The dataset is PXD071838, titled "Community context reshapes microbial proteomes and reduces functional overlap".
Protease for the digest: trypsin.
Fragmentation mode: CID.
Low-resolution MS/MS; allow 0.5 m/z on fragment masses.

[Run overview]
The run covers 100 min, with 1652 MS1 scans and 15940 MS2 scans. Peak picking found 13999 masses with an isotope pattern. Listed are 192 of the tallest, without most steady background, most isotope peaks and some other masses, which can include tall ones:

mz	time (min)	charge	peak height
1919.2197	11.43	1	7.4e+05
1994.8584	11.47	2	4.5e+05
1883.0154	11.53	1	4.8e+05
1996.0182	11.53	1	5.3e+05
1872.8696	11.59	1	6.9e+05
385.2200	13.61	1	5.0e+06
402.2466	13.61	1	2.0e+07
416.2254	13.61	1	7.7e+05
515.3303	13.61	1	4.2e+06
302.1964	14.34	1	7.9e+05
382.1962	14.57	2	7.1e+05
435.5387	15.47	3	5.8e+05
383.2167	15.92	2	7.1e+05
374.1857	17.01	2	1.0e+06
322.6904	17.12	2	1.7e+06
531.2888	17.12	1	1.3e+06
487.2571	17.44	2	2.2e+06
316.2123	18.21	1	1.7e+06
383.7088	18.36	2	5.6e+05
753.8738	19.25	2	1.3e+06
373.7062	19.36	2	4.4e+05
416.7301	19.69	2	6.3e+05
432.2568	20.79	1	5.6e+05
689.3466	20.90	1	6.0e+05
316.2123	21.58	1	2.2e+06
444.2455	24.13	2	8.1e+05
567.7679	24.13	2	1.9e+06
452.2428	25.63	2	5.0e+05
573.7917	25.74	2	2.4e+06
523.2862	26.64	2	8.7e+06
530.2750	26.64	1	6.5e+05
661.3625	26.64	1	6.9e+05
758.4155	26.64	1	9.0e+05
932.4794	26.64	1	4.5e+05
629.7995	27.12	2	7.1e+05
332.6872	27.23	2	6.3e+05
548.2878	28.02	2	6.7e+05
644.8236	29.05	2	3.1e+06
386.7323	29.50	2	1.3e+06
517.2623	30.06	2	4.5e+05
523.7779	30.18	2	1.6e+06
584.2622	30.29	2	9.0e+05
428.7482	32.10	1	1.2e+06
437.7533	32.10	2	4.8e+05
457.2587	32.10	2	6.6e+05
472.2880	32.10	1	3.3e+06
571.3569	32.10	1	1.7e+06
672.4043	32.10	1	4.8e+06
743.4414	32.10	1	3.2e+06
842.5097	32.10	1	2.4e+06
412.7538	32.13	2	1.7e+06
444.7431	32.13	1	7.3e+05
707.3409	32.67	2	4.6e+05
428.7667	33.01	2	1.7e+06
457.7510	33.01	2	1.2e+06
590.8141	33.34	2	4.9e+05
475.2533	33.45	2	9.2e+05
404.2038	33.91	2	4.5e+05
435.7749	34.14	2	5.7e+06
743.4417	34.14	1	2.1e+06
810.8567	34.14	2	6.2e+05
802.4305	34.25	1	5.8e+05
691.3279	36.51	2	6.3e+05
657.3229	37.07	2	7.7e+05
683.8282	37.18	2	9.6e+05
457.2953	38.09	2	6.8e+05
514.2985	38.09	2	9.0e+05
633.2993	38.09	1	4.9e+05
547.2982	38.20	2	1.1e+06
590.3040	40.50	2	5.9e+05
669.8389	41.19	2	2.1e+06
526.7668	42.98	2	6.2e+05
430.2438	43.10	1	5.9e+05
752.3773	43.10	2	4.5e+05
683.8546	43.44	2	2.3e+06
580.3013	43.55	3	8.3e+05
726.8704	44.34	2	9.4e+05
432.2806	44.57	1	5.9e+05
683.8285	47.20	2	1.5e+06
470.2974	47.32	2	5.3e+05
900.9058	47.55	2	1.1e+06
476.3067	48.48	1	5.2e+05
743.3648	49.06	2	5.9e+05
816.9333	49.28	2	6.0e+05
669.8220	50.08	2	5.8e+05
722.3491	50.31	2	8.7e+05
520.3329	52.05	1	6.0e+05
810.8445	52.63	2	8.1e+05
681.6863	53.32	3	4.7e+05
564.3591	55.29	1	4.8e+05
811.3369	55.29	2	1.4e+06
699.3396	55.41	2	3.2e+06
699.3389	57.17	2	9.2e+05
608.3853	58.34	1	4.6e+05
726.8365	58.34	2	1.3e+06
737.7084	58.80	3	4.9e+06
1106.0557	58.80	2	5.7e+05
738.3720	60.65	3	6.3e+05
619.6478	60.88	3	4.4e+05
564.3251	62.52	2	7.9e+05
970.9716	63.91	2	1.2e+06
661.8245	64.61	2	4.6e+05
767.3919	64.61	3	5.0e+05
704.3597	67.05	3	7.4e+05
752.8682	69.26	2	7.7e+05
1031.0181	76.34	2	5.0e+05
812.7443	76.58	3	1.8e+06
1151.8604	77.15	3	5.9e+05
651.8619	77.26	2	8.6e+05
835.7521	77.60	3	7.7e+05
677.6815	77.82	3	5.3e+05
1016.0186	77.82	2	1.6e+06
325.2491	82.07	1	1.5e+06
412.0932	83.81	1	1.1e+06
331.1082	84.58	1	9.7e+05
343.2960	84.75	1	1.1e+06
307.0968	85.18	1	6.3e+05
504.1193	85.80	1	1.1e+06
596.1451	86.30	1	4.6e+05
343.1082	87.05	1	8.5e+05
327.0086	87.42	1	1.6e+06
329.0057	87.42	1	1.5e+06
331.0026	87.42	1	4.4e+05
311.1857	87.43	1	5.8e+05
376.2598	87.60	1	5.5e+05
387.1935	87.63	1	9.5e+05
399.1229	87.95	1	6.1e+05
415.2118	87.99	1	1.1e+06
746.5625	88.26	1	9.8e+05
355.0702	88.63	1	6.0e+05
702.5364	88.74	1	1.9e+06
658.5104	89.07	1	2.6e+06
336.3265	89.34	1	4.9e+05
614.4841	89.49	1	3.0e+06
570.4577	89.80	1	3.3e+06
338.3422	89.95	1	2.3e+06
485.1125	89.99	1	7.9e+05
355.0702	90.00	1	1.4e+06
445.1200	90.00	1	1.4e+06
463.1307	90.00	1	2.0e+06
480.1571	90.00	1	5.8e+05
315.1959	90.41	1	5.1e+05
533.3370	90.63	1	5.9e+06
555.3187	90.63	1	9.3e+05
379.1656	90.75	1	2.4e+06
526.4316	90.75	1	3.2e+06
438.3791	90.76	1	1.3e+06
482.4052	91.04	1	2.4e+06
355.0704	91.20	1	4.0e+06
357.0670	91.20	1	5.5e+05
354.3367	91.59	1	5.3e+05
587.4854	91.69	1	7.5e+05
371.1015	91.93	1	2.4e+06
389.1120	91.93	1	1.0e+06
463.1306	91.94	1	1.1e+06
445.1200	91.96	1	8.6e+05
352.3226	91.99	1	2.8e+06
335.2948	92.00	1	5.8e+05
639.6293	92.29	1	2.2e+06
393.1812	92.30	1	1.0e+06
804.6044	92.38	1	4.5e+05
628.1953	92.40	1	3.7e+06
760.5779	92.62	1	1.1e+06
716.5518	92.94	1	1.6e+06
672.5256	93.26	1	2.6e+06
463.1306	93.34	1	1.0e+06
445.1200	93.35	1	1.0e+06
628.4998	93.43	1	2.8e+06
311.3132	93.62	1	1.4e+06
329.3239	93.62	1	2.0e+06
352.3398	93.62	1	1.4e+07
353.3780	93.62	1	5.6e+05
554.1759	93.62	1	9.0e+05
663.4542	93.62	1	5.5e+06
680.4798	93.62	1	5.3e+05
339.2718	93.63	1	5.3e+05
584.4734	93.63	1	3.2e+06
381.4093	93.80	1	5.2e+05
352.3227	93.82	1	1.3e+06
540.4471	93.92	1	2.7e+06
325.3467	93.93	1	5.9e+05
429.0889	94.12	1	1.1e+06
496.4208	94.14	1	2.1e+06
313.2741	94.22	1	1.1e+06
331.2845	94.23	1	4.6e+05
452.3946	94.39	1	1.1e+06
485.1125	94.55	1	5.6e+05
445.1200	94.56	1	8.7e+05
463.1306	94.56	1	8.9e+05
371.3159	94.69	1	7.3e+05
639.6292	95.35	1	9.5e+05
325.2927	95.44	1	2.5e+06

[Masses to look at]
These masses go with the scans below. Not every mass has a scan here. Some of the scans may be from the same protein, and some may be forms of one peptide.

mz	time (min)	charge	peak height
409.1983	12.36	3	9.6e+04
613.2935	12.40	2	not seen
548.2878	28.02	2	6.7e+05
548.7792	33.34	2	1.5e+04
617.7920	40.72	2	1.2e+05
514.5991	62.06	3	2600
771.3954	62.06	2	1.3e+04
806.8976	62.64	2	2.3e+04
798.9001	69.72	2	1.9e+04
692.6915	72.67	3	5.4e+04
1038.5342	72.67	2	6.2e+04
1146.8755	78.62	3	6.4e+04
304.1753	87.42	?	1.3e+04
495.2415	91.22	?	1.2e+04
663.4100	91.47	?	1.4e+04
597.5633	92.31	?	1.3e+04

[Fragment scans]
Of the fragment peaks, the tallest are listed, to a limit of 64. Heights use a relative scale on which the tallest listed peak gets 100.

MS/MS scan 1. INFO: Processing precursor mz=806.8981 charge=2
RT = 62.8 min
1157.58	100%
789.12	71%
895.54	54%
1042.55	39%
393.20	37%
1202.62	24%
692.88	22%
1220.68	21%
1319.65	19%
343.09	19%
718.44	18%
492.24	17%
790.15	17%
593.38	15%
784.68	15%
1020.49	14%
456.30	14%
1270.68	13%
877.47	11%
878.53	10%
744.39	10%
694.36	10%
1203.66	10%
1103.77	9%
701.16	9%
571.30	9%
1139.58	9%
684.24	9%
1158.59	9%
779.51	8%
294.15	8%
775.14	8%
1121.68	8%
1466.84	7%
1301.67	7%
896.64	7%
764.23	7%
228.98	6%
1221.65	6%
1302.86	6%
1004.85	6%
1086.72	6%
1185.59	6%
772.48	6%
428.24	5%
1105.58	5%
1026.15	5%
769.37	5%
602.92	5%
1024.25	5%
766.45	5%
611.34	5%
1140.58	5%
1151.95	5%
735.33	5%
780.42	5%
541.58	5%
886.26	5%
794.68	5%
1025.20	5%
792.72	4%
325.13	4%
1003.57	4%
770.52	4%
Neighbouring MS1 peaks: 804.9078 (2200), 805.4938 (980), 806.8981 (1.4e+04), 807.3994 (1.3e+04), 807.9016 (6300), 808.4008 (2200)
Fragment annotation: y2 at 294.15; b3-H2O at 325.13; b3 at 343.09; y3 at 393.20; a4 at 428.24; b4 at 456.30; y4 at 492.24; b5 at 571.30; y5 at 593.38; y12 2+ at 692.88; y6 at 694.36; b6 at 718.44; y8-H2O at 877.47; y8 at 895.54; y8 iso1 at 896.64; b9-NH3 at 1003.57; b9 at 1020.49; y9 at 1042.55; b10 at 1121.68; y10-H2O at 1139.58; y10 at 1157.58; y10 iso1 at 1158.59; b11-H2O at 1202.62; b11-H2O iso1 at 1203.66; b11 at 1220.68; b11 iso1 at 1221.65; y11 at 1270.68; b12-H2O at 1301.67; b12-H2O iso1 at 1302.86; b12 at 1319.65; b13 at 1466.84
Assignment: DLNIDFSNTTVVM[Oxidation]K, confident

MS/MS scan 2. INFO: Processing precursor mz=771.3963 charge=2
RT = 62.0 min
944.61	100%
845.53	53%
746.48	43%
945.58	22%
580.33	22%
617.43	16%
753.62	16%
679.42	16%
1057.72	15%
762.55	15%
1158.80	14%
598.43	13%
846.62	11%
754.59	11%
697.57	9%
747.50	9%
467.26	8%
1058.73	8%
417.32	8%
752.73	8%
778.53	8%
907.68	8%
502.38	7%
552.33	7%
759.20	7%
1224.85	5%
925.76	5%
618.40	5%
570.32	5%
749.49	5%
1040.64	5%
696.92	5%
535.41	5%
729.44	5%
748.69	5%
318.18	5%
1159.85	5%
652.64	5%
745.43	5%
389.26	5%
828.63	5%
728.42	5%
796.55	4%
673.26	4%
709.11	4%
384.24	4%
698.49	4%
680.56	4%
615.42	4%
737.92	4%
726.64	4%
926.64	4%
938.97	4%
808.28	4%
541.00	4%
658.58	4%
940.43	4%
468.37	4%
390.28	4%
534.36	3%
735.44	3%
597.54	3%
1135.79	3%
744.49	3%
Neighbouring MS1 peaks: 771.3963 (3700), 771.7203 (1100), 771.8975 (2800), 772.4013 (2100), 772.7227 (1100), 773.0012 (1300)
Fragment annotation: y3 at 318.18; b3 at 384.24; y4 at 389.26; b4-H2O at 467.26; b4-H2O iso1 at 468.37; y5 at 502.38; a5 at 570.32; b5-H2O at 580.33; b5 at 598.43; y6 at 617.43; y6 iso1 at 618.40; b6-H2O at 679.42; b6-H2O iso1 at 680.56; b6 at 697.57; b6 iso1 at 698.49; y7-H2O at 728.42; y7-NH3 at 729.44; y7 at 746.48; y7 iso1 at 747.50; prec-H2O 2+ at 762.55; b7-H2O at 778.53; b7 at 796.55; y8 at 845.53; y8 iso1 at 846.62; y9 at 944.61; y9 iso1 at 945.58; y10 at 1057.72; y10 iso1 at 1058.73; y11 at 1158.80; y11 iso1 at 1159.85; b11 at 1224.85
Assignment: YGYTIVVEDLAGNK, confident

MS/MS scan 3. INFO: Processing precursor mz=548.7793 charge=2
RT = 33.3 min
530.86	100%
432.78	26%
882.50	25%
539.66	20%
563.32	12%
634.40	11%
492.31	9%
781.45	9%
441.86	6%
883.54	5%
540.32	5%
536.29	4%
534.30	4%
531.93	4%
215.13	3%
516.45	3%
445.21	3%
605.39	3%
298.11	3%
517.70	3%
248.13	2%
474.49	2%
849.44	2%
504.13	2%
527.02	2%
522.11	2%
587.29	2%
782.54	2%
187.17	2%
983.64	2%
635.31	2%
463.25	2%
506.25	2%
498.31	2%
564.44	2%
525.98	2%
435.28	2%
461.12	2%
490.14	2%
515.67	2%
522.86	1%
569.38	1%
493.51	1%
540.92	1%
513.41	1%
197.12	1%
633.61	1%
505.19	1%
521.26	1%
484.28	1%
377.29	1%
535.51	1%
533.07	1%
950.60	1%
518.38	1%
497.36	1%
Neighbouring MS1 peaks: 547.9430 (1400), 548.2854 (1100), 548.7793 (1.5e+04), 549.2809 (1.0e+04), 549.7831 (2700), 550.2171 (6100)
Fragment annotation: b2 at 215.13; y2 at 248.13; b3-H2O at 298.11; y8-H2O 2+ at 432.78; y8 2+ at 441.86; b4-H2O at 445.21; y4 at 492.31; b5-H2O at 516.45; b5 at 534.30; prec-H2O 2+ at 539.66; y5 at 563.32; y5 iso1 at 564.44; b6-H2O at 587.29; b6 at 605.39; y6 at 634.40; y6 iso1 at 635.31; y7 at 781.45; y7 iso1 at 782.54; b8 at 849.44; y8 at 882.50; y8 iso1 at 883.54
Assignment: LTTFAAN[Deamidated]ETK, confident

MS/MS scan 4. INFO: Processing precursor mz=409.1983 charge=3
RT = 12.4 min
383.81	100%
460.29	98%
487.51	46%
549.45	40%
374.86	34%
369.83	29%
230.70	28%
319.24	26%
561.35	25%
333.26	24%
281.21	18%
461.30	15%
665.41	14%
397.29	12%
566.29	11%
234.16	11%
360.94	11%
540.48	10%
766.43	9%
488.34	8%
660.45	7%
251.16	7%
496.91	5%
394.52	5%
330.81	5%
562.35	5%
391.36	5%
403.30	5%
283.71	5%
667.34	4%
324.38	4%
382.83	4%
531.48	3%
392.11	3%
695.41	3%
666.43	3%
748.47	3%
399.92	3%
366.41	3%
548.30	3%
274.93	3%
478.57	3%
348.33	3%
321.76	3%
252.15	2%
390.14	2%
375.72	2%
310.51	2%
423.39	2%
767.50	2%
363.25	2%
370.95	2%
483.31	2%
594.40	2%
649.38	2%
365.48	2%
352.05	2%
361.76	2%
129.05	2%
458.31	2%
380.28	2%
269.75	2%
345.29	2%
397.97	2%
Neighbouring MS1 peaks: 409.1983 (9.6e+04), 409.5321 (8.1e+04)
Fragment annotation: y4 2+ at 230.70; y2 at 234.16; y5 2+ at 281.21; b6 2+ at 283.71; y6 2+ at 330.81; b7 2+ at 333.26; y3 at 363.25; b8-H2O 2+ at 374.86; b8 2+ at 383.81; y4 at 460.29; y4 iso1 at 461.30; b10 2+ at 496.91; b11 2+ or y10-H2O 2+ at 540.48; b6-H2O at 548.30; y10 2+ at 549.45; y5 at 561.35; y5 iso1 at 562.35; b6 at 566.29; y6 at 660.45; b7 at 665.41; b7 iso1 at 666.43; b8 at 766.43; b8 iso1 at 767.50
Assignment: GANHGEVTPESK, confident

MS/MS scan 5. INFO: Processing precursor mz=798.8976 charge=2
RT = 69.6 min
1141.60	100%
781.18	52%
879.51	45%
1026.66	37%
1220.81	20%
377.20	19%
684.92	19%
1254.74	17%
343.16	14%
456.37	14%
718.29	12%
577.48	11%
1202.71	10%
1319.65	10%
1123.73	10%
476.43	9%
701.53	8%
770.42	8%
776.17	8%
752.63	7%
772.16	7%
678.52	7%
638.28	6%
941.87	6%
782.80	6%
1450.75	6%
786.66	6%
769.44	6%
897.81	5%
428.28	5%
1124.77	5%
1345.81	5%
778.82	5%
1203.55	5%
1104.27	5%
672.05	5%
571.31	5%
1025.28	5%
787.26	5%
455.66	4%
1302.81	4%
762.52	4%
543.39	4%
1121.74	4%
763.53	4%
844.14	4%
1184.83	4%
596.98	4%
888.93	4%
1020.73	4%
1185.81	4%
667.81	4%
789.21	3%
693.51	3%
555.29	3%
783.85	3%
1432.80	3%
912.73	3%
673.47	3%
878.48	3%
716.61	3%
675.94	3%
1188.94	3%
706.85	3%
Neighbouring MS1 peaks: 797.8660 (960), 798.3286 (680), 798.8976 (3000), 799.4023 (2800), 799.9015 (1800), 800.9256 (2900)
Against scan 1, the neutral mass is about 16.00 Da lighter. Shared peaks include that scan's b3, b4, b6, b10, b11 and b12. Moved by the same mass: scan 1's b13 to 1450.75, y3 to 377.20, y4 to 476.43, y5 to 577.48, y6 to 678.52.
Fragment annotation: b3 at 343.16; y3 at 377.20; a4 at 428.28; b4 at 456.37; y4 at 476.43; a5 at 543.39; y5 at 577.48; y6 at 678.52; y12 2+ at 684.92; b6-NH3 at 701.53; b6 at 718.29; y8 at 879.51; y9 at 1026.66; b10 at 1121.74; y10-H2O at 1123.73; y10-H2O iso1 at 1124.77; y10 at 1141.60; b11-H2O at 1202.71; b11 at 1220.81; y11 at 1254.74; b12 at 1319.65; b13-H2O at 1432.80; b13 at 1450.75
Assignment: DLNIDFSNTTVVMK, confident

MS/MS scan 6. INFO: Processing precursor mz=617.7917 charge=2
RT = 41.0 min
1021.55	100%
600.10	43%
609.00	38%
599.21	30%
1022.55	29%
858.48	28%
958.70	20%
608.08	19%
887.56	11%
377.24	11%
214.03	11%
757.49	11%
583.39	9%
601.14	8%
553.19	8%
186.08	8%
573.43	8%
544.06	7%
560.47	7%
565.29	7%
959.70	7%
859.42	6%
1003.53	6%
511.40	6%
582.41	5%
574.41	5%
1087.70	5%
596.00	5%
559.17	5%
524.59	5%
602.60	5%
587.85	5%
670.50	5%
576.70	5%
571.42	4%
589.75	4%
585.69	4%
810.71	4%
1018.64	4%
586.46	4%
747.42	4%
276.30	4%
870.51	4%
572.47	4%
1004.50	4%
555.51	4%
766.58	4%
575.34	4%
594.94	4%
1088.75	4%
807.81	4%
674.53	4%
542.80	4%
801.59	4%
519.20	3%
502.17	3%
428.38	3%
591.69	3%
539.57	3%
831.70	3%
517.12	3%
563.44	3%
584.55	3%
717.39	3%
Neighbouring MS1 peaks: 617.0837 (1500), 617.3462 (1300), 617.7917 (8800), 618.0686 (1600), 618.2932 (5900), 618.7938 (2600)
Fragment annotation: a2 at 186.08; b2 at 214.03; b3 at 377.24; y9 2+ at 511.40; b5 at 565.29; y5 at 583.39; y5 iso1 at 584.55; prec-H2O 2+ at 609.00; y6 at 670.50; y7 at 757.49; y8 at 858.48; y8 iso1 at 859.42; b8 at 870.51; y9-H2O at 1003.53; y9 at 1021.55; y9 iso1 at 1022.55
Assignment: NVYTSSMSFAK, confident

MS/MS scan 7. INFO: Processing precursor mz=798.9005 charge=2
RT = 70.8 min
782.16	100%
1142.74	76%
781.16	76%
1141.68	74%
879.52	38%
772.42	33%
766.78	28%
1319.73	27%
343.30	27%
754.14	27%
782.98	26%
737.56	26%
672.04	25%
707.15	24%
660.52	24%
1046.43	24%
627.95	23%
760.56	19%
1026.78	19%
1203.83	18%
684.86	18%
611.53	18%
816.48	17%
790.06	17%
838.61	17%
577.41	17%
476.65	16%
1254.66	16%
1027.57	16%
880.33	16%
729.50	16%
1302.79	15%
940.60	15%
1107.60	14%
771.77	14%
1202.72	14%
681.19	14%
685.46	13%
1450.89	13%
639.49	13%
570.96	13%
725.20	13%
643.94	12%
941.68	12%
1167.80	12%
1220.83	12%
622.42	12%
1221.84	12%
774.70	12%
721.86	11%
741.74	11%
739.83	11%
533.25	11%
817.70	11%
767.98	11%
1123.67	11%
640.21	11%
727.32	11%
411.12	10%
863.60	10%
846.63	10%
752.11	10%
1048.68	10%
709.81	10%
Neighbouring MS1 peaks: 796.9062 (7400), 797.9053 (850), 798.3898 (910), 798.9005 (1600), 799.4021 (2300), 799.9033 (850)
The same precursor as scan 5. Shared peaks include that scan's b11, b12, b13, y5, y8, y9, y10 and y11.
Fragment annotation: b3 at 343.30; y5 at 577.41; y11 2+ at 627.95; y6-H2O at 660.52; y13 2+ at 741.74; prec-H2O 2+ at 790.06; y8 at 879.52; y8 iso1 at 880.33; y9 at 1026.78; y10-H2O at 1123.67; y10 at 1141.68; b11-H2O at 1202.72; b11 at 1220.83; b11 iso1 at 1221.84; y11 at 1254.66; b12-NH3 at 1302.79; b12 at 1319.73; b13 at 1450.89
Assignment: DLNIDFSNTTVVMK, confident

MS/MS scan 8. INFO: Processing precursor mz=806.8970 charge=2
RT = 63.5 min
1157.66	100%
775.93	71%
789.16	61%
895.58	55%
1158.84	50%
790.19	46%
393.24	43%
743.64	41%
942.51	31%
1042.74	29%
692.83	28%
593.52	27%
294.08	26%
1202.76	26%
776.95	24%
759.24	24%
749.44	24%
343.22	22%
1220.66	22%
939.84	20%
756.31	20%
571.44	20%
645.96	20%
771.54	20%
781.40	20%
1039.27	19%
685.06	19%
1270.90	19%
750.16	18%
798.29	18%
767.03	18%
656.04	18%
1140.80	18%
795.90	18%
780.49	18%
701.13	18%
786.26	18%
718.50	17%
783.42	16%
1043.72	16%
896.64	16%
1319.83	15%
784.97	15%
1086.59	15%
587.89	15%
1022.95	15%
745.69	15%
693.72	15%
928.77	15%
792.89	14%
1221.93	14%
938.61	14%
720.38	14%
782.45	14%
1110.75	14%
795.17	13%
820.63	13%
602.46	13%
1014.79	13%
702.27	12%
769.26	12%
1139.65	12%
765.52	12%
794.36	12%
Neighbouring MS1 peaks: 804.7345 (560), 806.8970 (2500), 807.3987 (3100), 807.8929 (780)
The same precursor as scan 1. Shared peaks include that scan's b12, y2, y3, y5, y8, y9, y10 and y11.
Fragment annotation: y2 at 294.08; b3 at 343.22; y3 at 393.24; b5 at 571.44; y5 at 593.52; b6 at 718.50; y13 2+ at 749.44; prec-H2O 2+ at 798.29; y8 at 895.58; y8 iso1 at 896.64; y9 at 1042.74; y9 iso1 at 1043.72; y10-H2O at 1139.65; y10 at 1157.66; y10 iso1 at 1158.84; b11-H2O at 1202.76; b11 at 1220.66; y11 at 1270.90; b12 at 1319.83
Assignment: DLNIDFSNTTVVM[Oxidation]K, confident

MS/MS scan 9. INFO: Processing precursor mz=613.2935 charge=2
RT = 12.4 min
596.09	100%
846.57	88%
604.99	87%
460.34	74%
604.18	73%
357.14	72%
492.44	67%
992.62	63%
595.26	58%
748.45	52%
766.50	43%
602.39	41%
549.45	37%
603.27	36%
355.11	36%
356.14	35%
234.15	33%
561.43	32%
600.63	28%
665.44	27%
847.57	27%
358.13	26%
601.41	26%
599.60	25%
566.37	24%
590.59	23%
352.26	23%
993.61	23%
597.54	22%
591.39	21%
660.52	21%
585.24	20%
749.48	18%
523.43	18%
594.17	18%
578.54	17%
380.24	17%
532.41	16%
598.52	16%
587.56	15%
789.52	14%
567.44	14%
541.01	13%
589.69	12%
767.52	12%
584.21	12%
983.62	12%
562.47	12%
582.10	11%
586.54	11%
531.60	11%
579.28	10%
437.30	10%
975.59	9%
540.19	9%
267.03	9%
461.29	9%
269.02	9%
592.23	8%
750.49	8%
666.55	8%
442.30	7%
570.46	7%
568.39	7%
The same neutral mass as scan 4, in a different charge state and at about the same time. The peaks in common include scan 4's b6, b7, b8, y2, y4, y5, y6 and y10 2+.
Fragment annotation: y2 at 234.15; a4 at 352.26; b4 at 380.24; b5 at 437.30; y4-H2O at 442.30; y4 at 460.34; y4 iso1 at 461.29; y9 2+ at 492.44; y10 2+ at 549.45; y5 at 561.43; y5 iso1 at 562.47; b6 at 566.37; prec-H2O 2+ at 604.18; y6 at 660.52; b7 at 665.44; b7 iso1 at 666.55; b8-H2O at 748.45; b8 at 766.50; b8 iso1 at 767.52; y7 at 789.52; y8 at 846.57; y8 iso1 at 847.57; b10-NH3 at 975.59; y9 at 983.62; b10 at 992.62; b10 iso1 at 993.61
Assignment: GANHGEVTPESK, confident

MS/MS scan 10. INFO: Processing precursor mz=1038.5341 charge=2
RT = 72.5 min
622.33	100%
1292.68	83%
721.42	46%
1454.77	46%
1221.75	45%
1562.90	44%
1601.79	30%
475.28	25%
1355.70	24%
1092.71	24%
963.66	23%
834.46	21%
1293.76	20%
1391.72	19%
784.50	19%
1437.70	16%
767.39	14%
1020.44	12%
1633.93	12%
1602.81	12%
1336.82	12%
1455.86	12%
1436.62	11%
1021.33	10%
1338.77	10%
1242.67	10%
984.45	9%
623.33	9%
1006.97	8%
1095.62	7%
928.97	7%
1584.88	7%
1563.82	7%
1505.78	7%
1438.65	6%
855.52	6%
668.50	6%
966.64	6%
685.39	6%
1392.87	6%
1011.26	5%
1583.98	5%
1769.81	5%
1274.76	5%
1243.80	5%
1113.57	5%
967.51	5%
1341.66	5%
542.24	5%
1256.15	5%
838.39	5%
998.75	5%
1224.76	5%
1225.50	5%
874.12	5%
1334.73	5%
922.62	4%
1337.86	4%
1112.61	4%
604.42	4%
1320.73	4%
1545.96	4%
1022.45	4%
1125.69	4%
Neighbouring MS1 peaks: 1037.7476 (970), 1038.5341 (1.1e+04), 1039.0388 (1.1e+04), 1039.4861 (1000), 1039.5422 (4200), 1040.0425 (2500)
Fragment annotation: y4 at 475.28; y5-H2O at 604.42; y5 at 622.33; y5 iso1 at 623.33; b7 at 685.39; y6 at 721.42; b8-NH3 at 767.39; b8 at 784.50; y7 at 834.46; b9-NH3 at 838.39; b9 at 855.52; y16 2+ at 874.12; y8 at 963.66; b10-H2O at 966.64; b10 at 984.45; y9 at 1092.71; b11-H2O at 1095.62; b11 at 1113.57; y10 at 1221.75; b12-NH3 at 1225.50; b12 at 1242.67; b12 iso1 at 1243.80; y11-H2O at 1274.76; y11 at 1292.68; y11 iso1 at 1293.76; b13-NH3 at 1338.77; b13 at 1355.70; y12 at 1391.72; y12 iso1 at 1392.87; b14-H2O at 1436.62; b14-NH3 at 1437.70; b14-NH3 iso1 at 1438.65; b14 at 1454.77; b14 iso1 at 1455.86; y13 at 1505.78; y14 at 1562.90; y14 iso1 at 1563.82; b15-NH3 at 1584.88; b15 at 1601.79; b15 iso1 at 1602.81; y15 at 1633.93
Assignment: ITDLAGNVAEEELVFSVNR, confident

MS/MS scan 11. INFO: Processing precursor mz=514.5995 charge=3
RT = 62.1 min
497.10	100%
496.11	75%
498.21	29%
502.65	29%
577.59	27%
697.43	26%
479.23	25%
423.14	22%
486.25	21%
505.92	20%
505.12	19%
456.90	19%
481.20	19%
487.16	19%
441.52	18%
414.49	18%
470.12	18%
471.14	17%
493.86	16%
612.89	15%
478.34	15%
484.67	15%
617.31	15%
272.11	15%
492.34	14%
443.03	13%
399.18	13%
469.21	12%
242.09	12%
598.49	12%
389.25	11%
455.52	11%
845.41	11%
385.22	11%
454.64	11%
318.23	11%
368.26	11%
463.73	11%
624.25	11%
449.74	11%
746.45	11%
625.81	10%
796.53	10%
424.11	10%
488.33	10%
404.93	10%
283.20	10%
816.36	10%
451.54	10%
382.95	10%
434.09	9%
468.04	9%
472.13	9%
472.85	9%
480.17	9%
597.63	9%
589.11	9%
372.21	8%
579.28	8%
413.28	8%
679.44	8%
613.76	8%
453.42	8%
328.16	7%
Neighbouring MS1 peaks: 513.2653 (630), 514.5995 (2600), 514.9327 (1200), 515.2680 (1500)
The same neutral mass as scan 2, at another charge and at about the same time. Recurring here: that scan's b5, b6, b7, y3, y4, y6, y7 and y8.
Fragment annotation: y3 at 318.23; y4 at 389.25; y9 2+ at 472.85; b10 2+ at 577.59; b5 at 598.49; b11 2+ at 612.89; y6 at 617.31; b6-H2O at 679.44; b6 at 697.43; y7 at 746.45; b7 at 796.53; y8 at 845.41
Assignment: YGYTIVVEDLAGNK, confident

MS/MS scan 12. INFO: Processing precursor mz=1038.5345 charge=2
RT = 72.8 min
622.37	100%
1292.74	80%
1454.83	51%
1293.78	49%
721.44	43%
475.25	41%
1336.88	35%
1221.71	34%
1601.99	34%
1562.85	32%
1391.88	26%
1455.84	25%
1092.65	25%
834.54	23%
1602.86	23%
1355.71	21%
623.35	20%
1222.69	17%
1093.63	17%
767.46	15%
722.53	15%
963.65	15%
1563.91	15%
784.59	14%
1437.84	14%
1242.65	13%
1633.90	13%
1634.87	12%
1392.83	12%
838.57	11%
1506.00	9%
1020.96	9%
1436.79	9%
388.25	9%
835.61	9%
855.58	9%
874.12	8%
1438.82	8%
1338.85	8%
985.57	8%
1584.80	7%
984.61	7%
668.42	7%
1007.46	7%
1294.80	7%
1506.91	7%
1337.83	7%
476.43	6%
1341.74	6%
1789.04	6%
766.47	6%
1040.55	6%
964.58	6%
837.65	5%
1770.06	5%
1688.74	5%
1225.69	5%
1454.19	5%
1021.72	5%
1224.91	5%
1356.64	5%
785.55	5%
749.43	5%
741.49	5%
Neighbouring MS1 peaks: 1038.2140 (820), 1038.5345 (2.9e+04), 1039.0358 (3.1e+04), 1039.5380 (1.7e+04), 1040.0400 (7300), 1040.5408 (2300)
Same precursor as scan 10 and at about the same time. Shared peaks include scan 10's y9, y10, y11, y12, y13, y14, y15 and y16 2+.
Fragment annotation: y3 at 388.25; y4 at 475.25; y4 iso1 at 476.43; y5 at 622.37; y5 iso1 at 623.35; b7-NH3 at 668.42; y6 at 721.44; y6 iso1 at 722.53; b8-H2O at 766.47; b8-NH3 at 767.46; b8 at 784.59; b8 iso1 at 785.55; y7 at 834.54; y7 iso1 at 835.61; b9-H2O at 837.65; b9-NH3 at 838.57; b9 at 855.58; y16 2+ at 874.12; y8 at 963.65; y8 iso1 at 964.58; b10 at 984.61; y9 at 1092.65; y9 iso1 at 1093.63; y10 at 1221.71; y10 iso1 at 1222.69; b12-NH3 at 1225.69; b12 at 1242.65; y11 at 1292.74; y11 iso1 at 1293.78; b13-NH3 at 1338.85; b13 at 1355.71; b13 iso1 at 1356.64; y12 at 1391.88; y12 iso1 at 1392.83; b14-H2O at 1436.79; b14-NH3 at 1437.84; b14-NH3 iso1 at 1438.82; b14 at 1454.83; b14 iso1 at 1455.84; y13 at 1506.00; y13 iso1 at 1506.91; y14 at 1562.85; y14 iso1 at 1563.91; b15-NH3 at 1584.80; b15 at 1601.99; b15 iso1 at 1602.86; y15 at 1633.90; y15 iso1 at 1634.87; b17-H2O at 1770.06
Assignment: ITDLAGNVAEEELVFSVNR, confident

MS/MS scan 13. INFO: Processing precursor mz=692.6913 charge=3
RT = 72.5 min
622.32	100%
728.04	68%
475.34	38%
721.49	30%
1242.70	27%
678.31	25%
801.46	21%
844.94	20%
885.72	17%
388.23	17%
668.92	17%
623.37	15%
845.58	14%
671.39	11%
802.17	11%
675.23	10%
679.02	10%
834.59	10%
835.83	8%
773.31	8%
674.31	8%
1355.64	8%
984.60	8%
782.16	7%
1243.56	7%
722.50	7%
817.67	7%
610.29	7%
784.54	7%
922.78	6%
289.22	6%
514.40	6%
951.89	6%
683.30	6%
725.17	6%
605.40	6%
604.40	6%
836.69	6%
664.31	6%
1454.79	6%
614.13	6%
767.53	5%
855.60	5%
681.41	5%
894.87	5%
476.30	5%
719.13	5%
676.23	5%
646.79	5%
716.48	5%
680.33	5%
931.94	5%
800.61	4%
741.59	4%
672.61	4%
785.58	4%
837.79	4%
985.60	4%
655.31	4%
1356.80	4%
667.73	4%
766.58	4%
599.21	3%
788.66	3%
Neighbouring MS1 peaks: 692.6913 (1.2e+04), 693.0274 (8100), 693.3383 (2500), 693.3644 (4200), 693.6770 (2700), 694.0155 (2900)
The same neutral mass as scan 10, in a different charge state and at about the same time. Shared peaks include that scan's b10, b12, b13, b14, y4, y5, y6 and y7.
Fragment annotation: y2 at 289.22; y3 at 388.23; y4 at 475.34; y4 iso1 at 476.30; b5 at 514.40; y5-H2O at 604.40; y5-NH3 at 605.40; y5 at 622.32; y5 iso1 at 623.37; b13 2+ at 678.31; y6 at 721.49; y6 iso1 at 722.50; b14 2+ at 728.04; b8-H2O at 766.58; b8-NH3 at 767.53; y14-H2O 2+ or y14-NH3 2+ at 773.31; y14 2+ at 782.16; b8 at 784.54; b8 iso1 at 785.58; b15 2+ at 801.46; y7 at 834.59; b16 2+ at 844.94; b9 at 855.60; b17-H2O 2+ at 885.72; b10 at 984.60; b10 iso1 at 985.60; b12 at 1242.70; b12 iso1 at 1243.56; b13 at 1355.64; b13 iso1 at 1356.80; b14 at 1454.79
Assignment: ITDLAGNVAEEELVFSVNR, confident

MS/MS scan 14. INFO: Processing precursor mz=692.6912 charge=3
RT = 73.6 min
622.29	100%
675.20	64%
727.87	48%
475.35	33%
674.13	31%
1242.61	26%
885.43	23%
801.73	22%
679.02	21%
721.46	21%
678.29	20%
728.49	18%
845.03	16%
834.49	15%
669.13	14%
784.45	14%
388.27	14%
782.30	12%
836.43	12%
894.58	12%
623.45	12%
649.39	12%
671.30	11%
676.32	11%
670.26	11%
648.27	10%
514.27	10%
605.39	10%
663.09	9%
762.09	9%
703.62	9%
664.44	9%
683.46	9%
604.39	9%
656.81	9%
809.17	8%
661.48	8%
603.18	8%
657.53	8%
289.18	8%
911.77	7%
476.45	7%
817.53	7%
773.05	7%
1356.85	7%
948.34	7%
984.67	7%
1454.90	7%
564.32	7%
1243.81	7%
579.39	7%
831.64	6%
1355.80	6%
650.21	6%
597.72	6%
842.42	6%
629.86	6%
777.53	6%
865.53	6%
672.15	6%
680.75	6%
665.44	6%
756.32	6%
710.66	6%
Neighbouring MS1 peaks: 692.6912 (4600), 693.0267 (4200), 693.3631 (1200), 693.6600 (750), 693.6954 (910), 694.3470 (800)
Same precursor as scan 13. Shared peaks include that scan's b16 2+, y2, y3, y4, y5, y6, y7 and y14 2+.
Fragment annotation: y2 at 289.18; y3 at 388.27; y4 at 475.35; y4 iso1 at 476.45; b5 at 514.27; y5-H2O at 604.39; y5-NH3 at 605.39; y5 at 622.29; y5 iso1 at 623.45; b13 2+ at 678.29; y6 at 721.46; b14 2+ at 727.87; y14-H2O 2+ at 773.05; y14 2+ at 782.30; b8 at 784.45; b15 2+ at 801.73; y7 at 834.49; b16 2+ at 845.03; b17-H2O 2+ at 885.43; b17 2+ at 894.58; b10 at 984.67; b12 at 1242.61; b12 iso1 at 1243.81; b13 at 1355.80; b14 at 1454.90
Assignment: ITDLAGNVAEEELVFSVNR, confident

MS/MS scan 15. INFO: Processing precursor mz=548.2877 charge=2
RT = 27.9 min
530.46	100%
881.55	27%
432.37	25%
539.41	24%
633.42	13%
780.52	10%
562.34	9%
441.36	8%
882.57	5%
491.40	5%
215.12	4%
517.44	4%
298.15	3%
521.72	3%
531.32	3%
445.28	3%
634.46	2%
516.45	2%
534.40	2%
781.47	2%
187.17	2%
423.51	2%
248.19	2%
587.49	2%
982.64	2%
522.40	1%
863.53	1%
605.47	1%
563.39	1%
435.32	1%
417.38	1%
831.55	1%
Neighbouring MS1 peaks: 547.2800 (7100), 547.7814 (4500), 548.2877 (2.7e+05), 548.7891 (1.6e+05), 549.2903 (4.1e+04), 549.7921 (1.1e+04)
Compared with scan 3, the neutral mass is about 0.98 Da lighter. The peaks in common include that scan's b2, b5, b6 and y8 2+.
Fragment annotation: b2 at 215.12; b3-H2O at 298.15; y8-H2O 2+ at 432.37; y8 2+ at 441.36; b4-H2O at 445.28; y4 at 491.40; b5-H2O at 516.45; b5-NH3 at 517.44; b5 at 534.40; prec-H2O 2+ at 539.41; y5 at 562.34; y5 iso1 at 563.39; b6 at 605.47; y6 at 633.42; y6 iso1 at 634.46; y7 at 780.52; y7 iso1 at 781.47; y8-H2O at 863.53; y8 at 881.55; y8 iso1 at 882.57
Assignment: LTTFAANETK, confident

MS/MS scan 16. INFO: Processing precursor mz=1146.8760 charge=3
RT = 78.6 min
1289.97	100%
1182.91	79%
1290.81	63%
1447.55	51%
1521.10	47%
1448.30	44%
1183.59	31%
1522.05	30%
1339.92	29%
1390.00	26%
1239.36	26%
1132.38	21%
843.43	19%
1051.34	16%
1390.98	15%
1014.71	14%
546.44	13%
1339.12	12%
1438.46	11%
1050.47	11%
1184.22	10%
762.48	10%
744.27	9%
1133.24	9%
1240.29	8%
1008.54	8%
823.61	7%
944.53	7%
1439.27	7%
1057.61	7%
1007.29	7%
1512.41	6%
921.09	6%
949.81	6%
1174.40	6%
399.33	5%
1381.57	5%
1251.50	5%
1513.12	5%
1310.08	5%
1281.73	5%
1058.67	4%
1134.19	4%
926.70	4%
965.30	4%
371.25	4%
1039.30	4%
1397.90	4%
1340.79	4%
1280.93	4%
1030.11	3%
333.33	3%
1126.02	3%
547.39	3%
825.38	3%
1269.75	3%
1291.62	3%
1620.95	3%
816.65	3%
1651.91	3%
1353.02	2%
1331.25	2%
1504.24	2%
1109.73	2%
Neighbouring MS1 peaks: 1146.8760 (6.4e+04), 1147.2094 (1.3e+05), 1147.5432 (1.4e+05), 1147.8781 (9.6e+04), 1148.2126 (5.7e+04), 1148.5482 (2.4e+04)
Fragment annotation: y3 at 333.33; b4 at 399.33; b5 at 546.44; b7-H2O at 744.27; b7 at 762.48; y7 at 823.61; b8-H2O at 843.43; b9-H2O at 944.53; y16 2+ at 949.81; y17 2+ at 1007.29; y18 2+ at 1050.47; b10-H2O at 1057.61; y19 2+ at 1132.38; y20 2+ at 1182.91; y21 2+ at 1239.36; y11 at 1269.75; y22-H2O 2+ at 1280.93; y22 2+ at 1289.97; y23 2+ at 1339.12; y24 2+ at 1390.00; y12 at 1397.90; y25 2+ at 1447.55; y26 2+ at 1521.10; y28 2+ at 1620.95
Assignment: [Gln->pyro-Glu]-QSTVFDTVTITYSDFTHDKDTDDLYTLSVK, confident

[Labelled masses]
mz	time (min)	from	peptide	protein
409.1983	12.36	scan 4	GANHGEVTPESK	Ig-like domain (Group 3) (A0A1M6C3D4)
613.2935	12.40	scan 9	GANHGEVTPESK	Ig-like domain (Group 3) (A0A1M6C3D4)
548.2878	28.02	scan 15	LTTFAANETK	Ig-like domain (Group 3) (A0A1M6C3D4)
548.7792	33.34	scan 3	LTTFAAN[Deamidated]ETK	Ig-like domain (Group 3) (A0A1M6C3D4)
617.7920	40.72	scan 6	NVYTSSMSFAK	Ig-like domain (Group 3) (A0A1M6C3D4)
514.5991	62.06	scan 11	YGYTIVVEDLAGNK	Ig-like domain (Group 3) (A0A1M6C3D4)
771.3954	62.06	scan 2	YGYTIVVEDLAGNK	Ig-like domain (Group 3) (A0A1M6C3D4)
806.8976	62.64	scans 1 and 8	DLNIDFSNTTVVM[Oxidation]K	Ig-like domain (Group 3) (A0A1M6C3D4)
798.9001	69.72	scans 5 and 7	DLNIDFSNTTVVMK	Ig-like domain (Group 3) (A0A1M6C3D4)
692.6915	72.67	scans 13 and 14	ITDLAGNVAEEELVFSVNR	Ig-like domain (Group 3) (A0A1M6C3D4)
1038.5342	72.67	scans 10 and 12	ITDLAGNVAEEELVFSVNR	Ig-like domain (Group 3) (A0A1M6C3D4)
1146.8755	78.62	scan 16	[Gln->pyro-Glu]-QSTVFDTVTITYSDFTHDKDTDDLYTLSVK	Ig-like domain (Group 3) (A0A1M6C3D4)
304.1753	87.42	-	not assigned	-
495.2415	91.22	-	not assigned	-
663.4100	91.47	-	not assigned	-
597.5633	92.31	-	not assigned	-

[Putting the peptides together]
- Scans 1, 2, 3, 4, 5, 6, 7, 8, 9, 10, 11, 12, 13, 14, 15 and 16: 7 peptides of Ig-like domain (Group 3) (SAMN02745229_03264, A0A1M6C3D4, Butyrivibrio fibrisolvens). These scans cover residues 986-1006, 1010-1023 and 1064-1138 of its 1418 residues.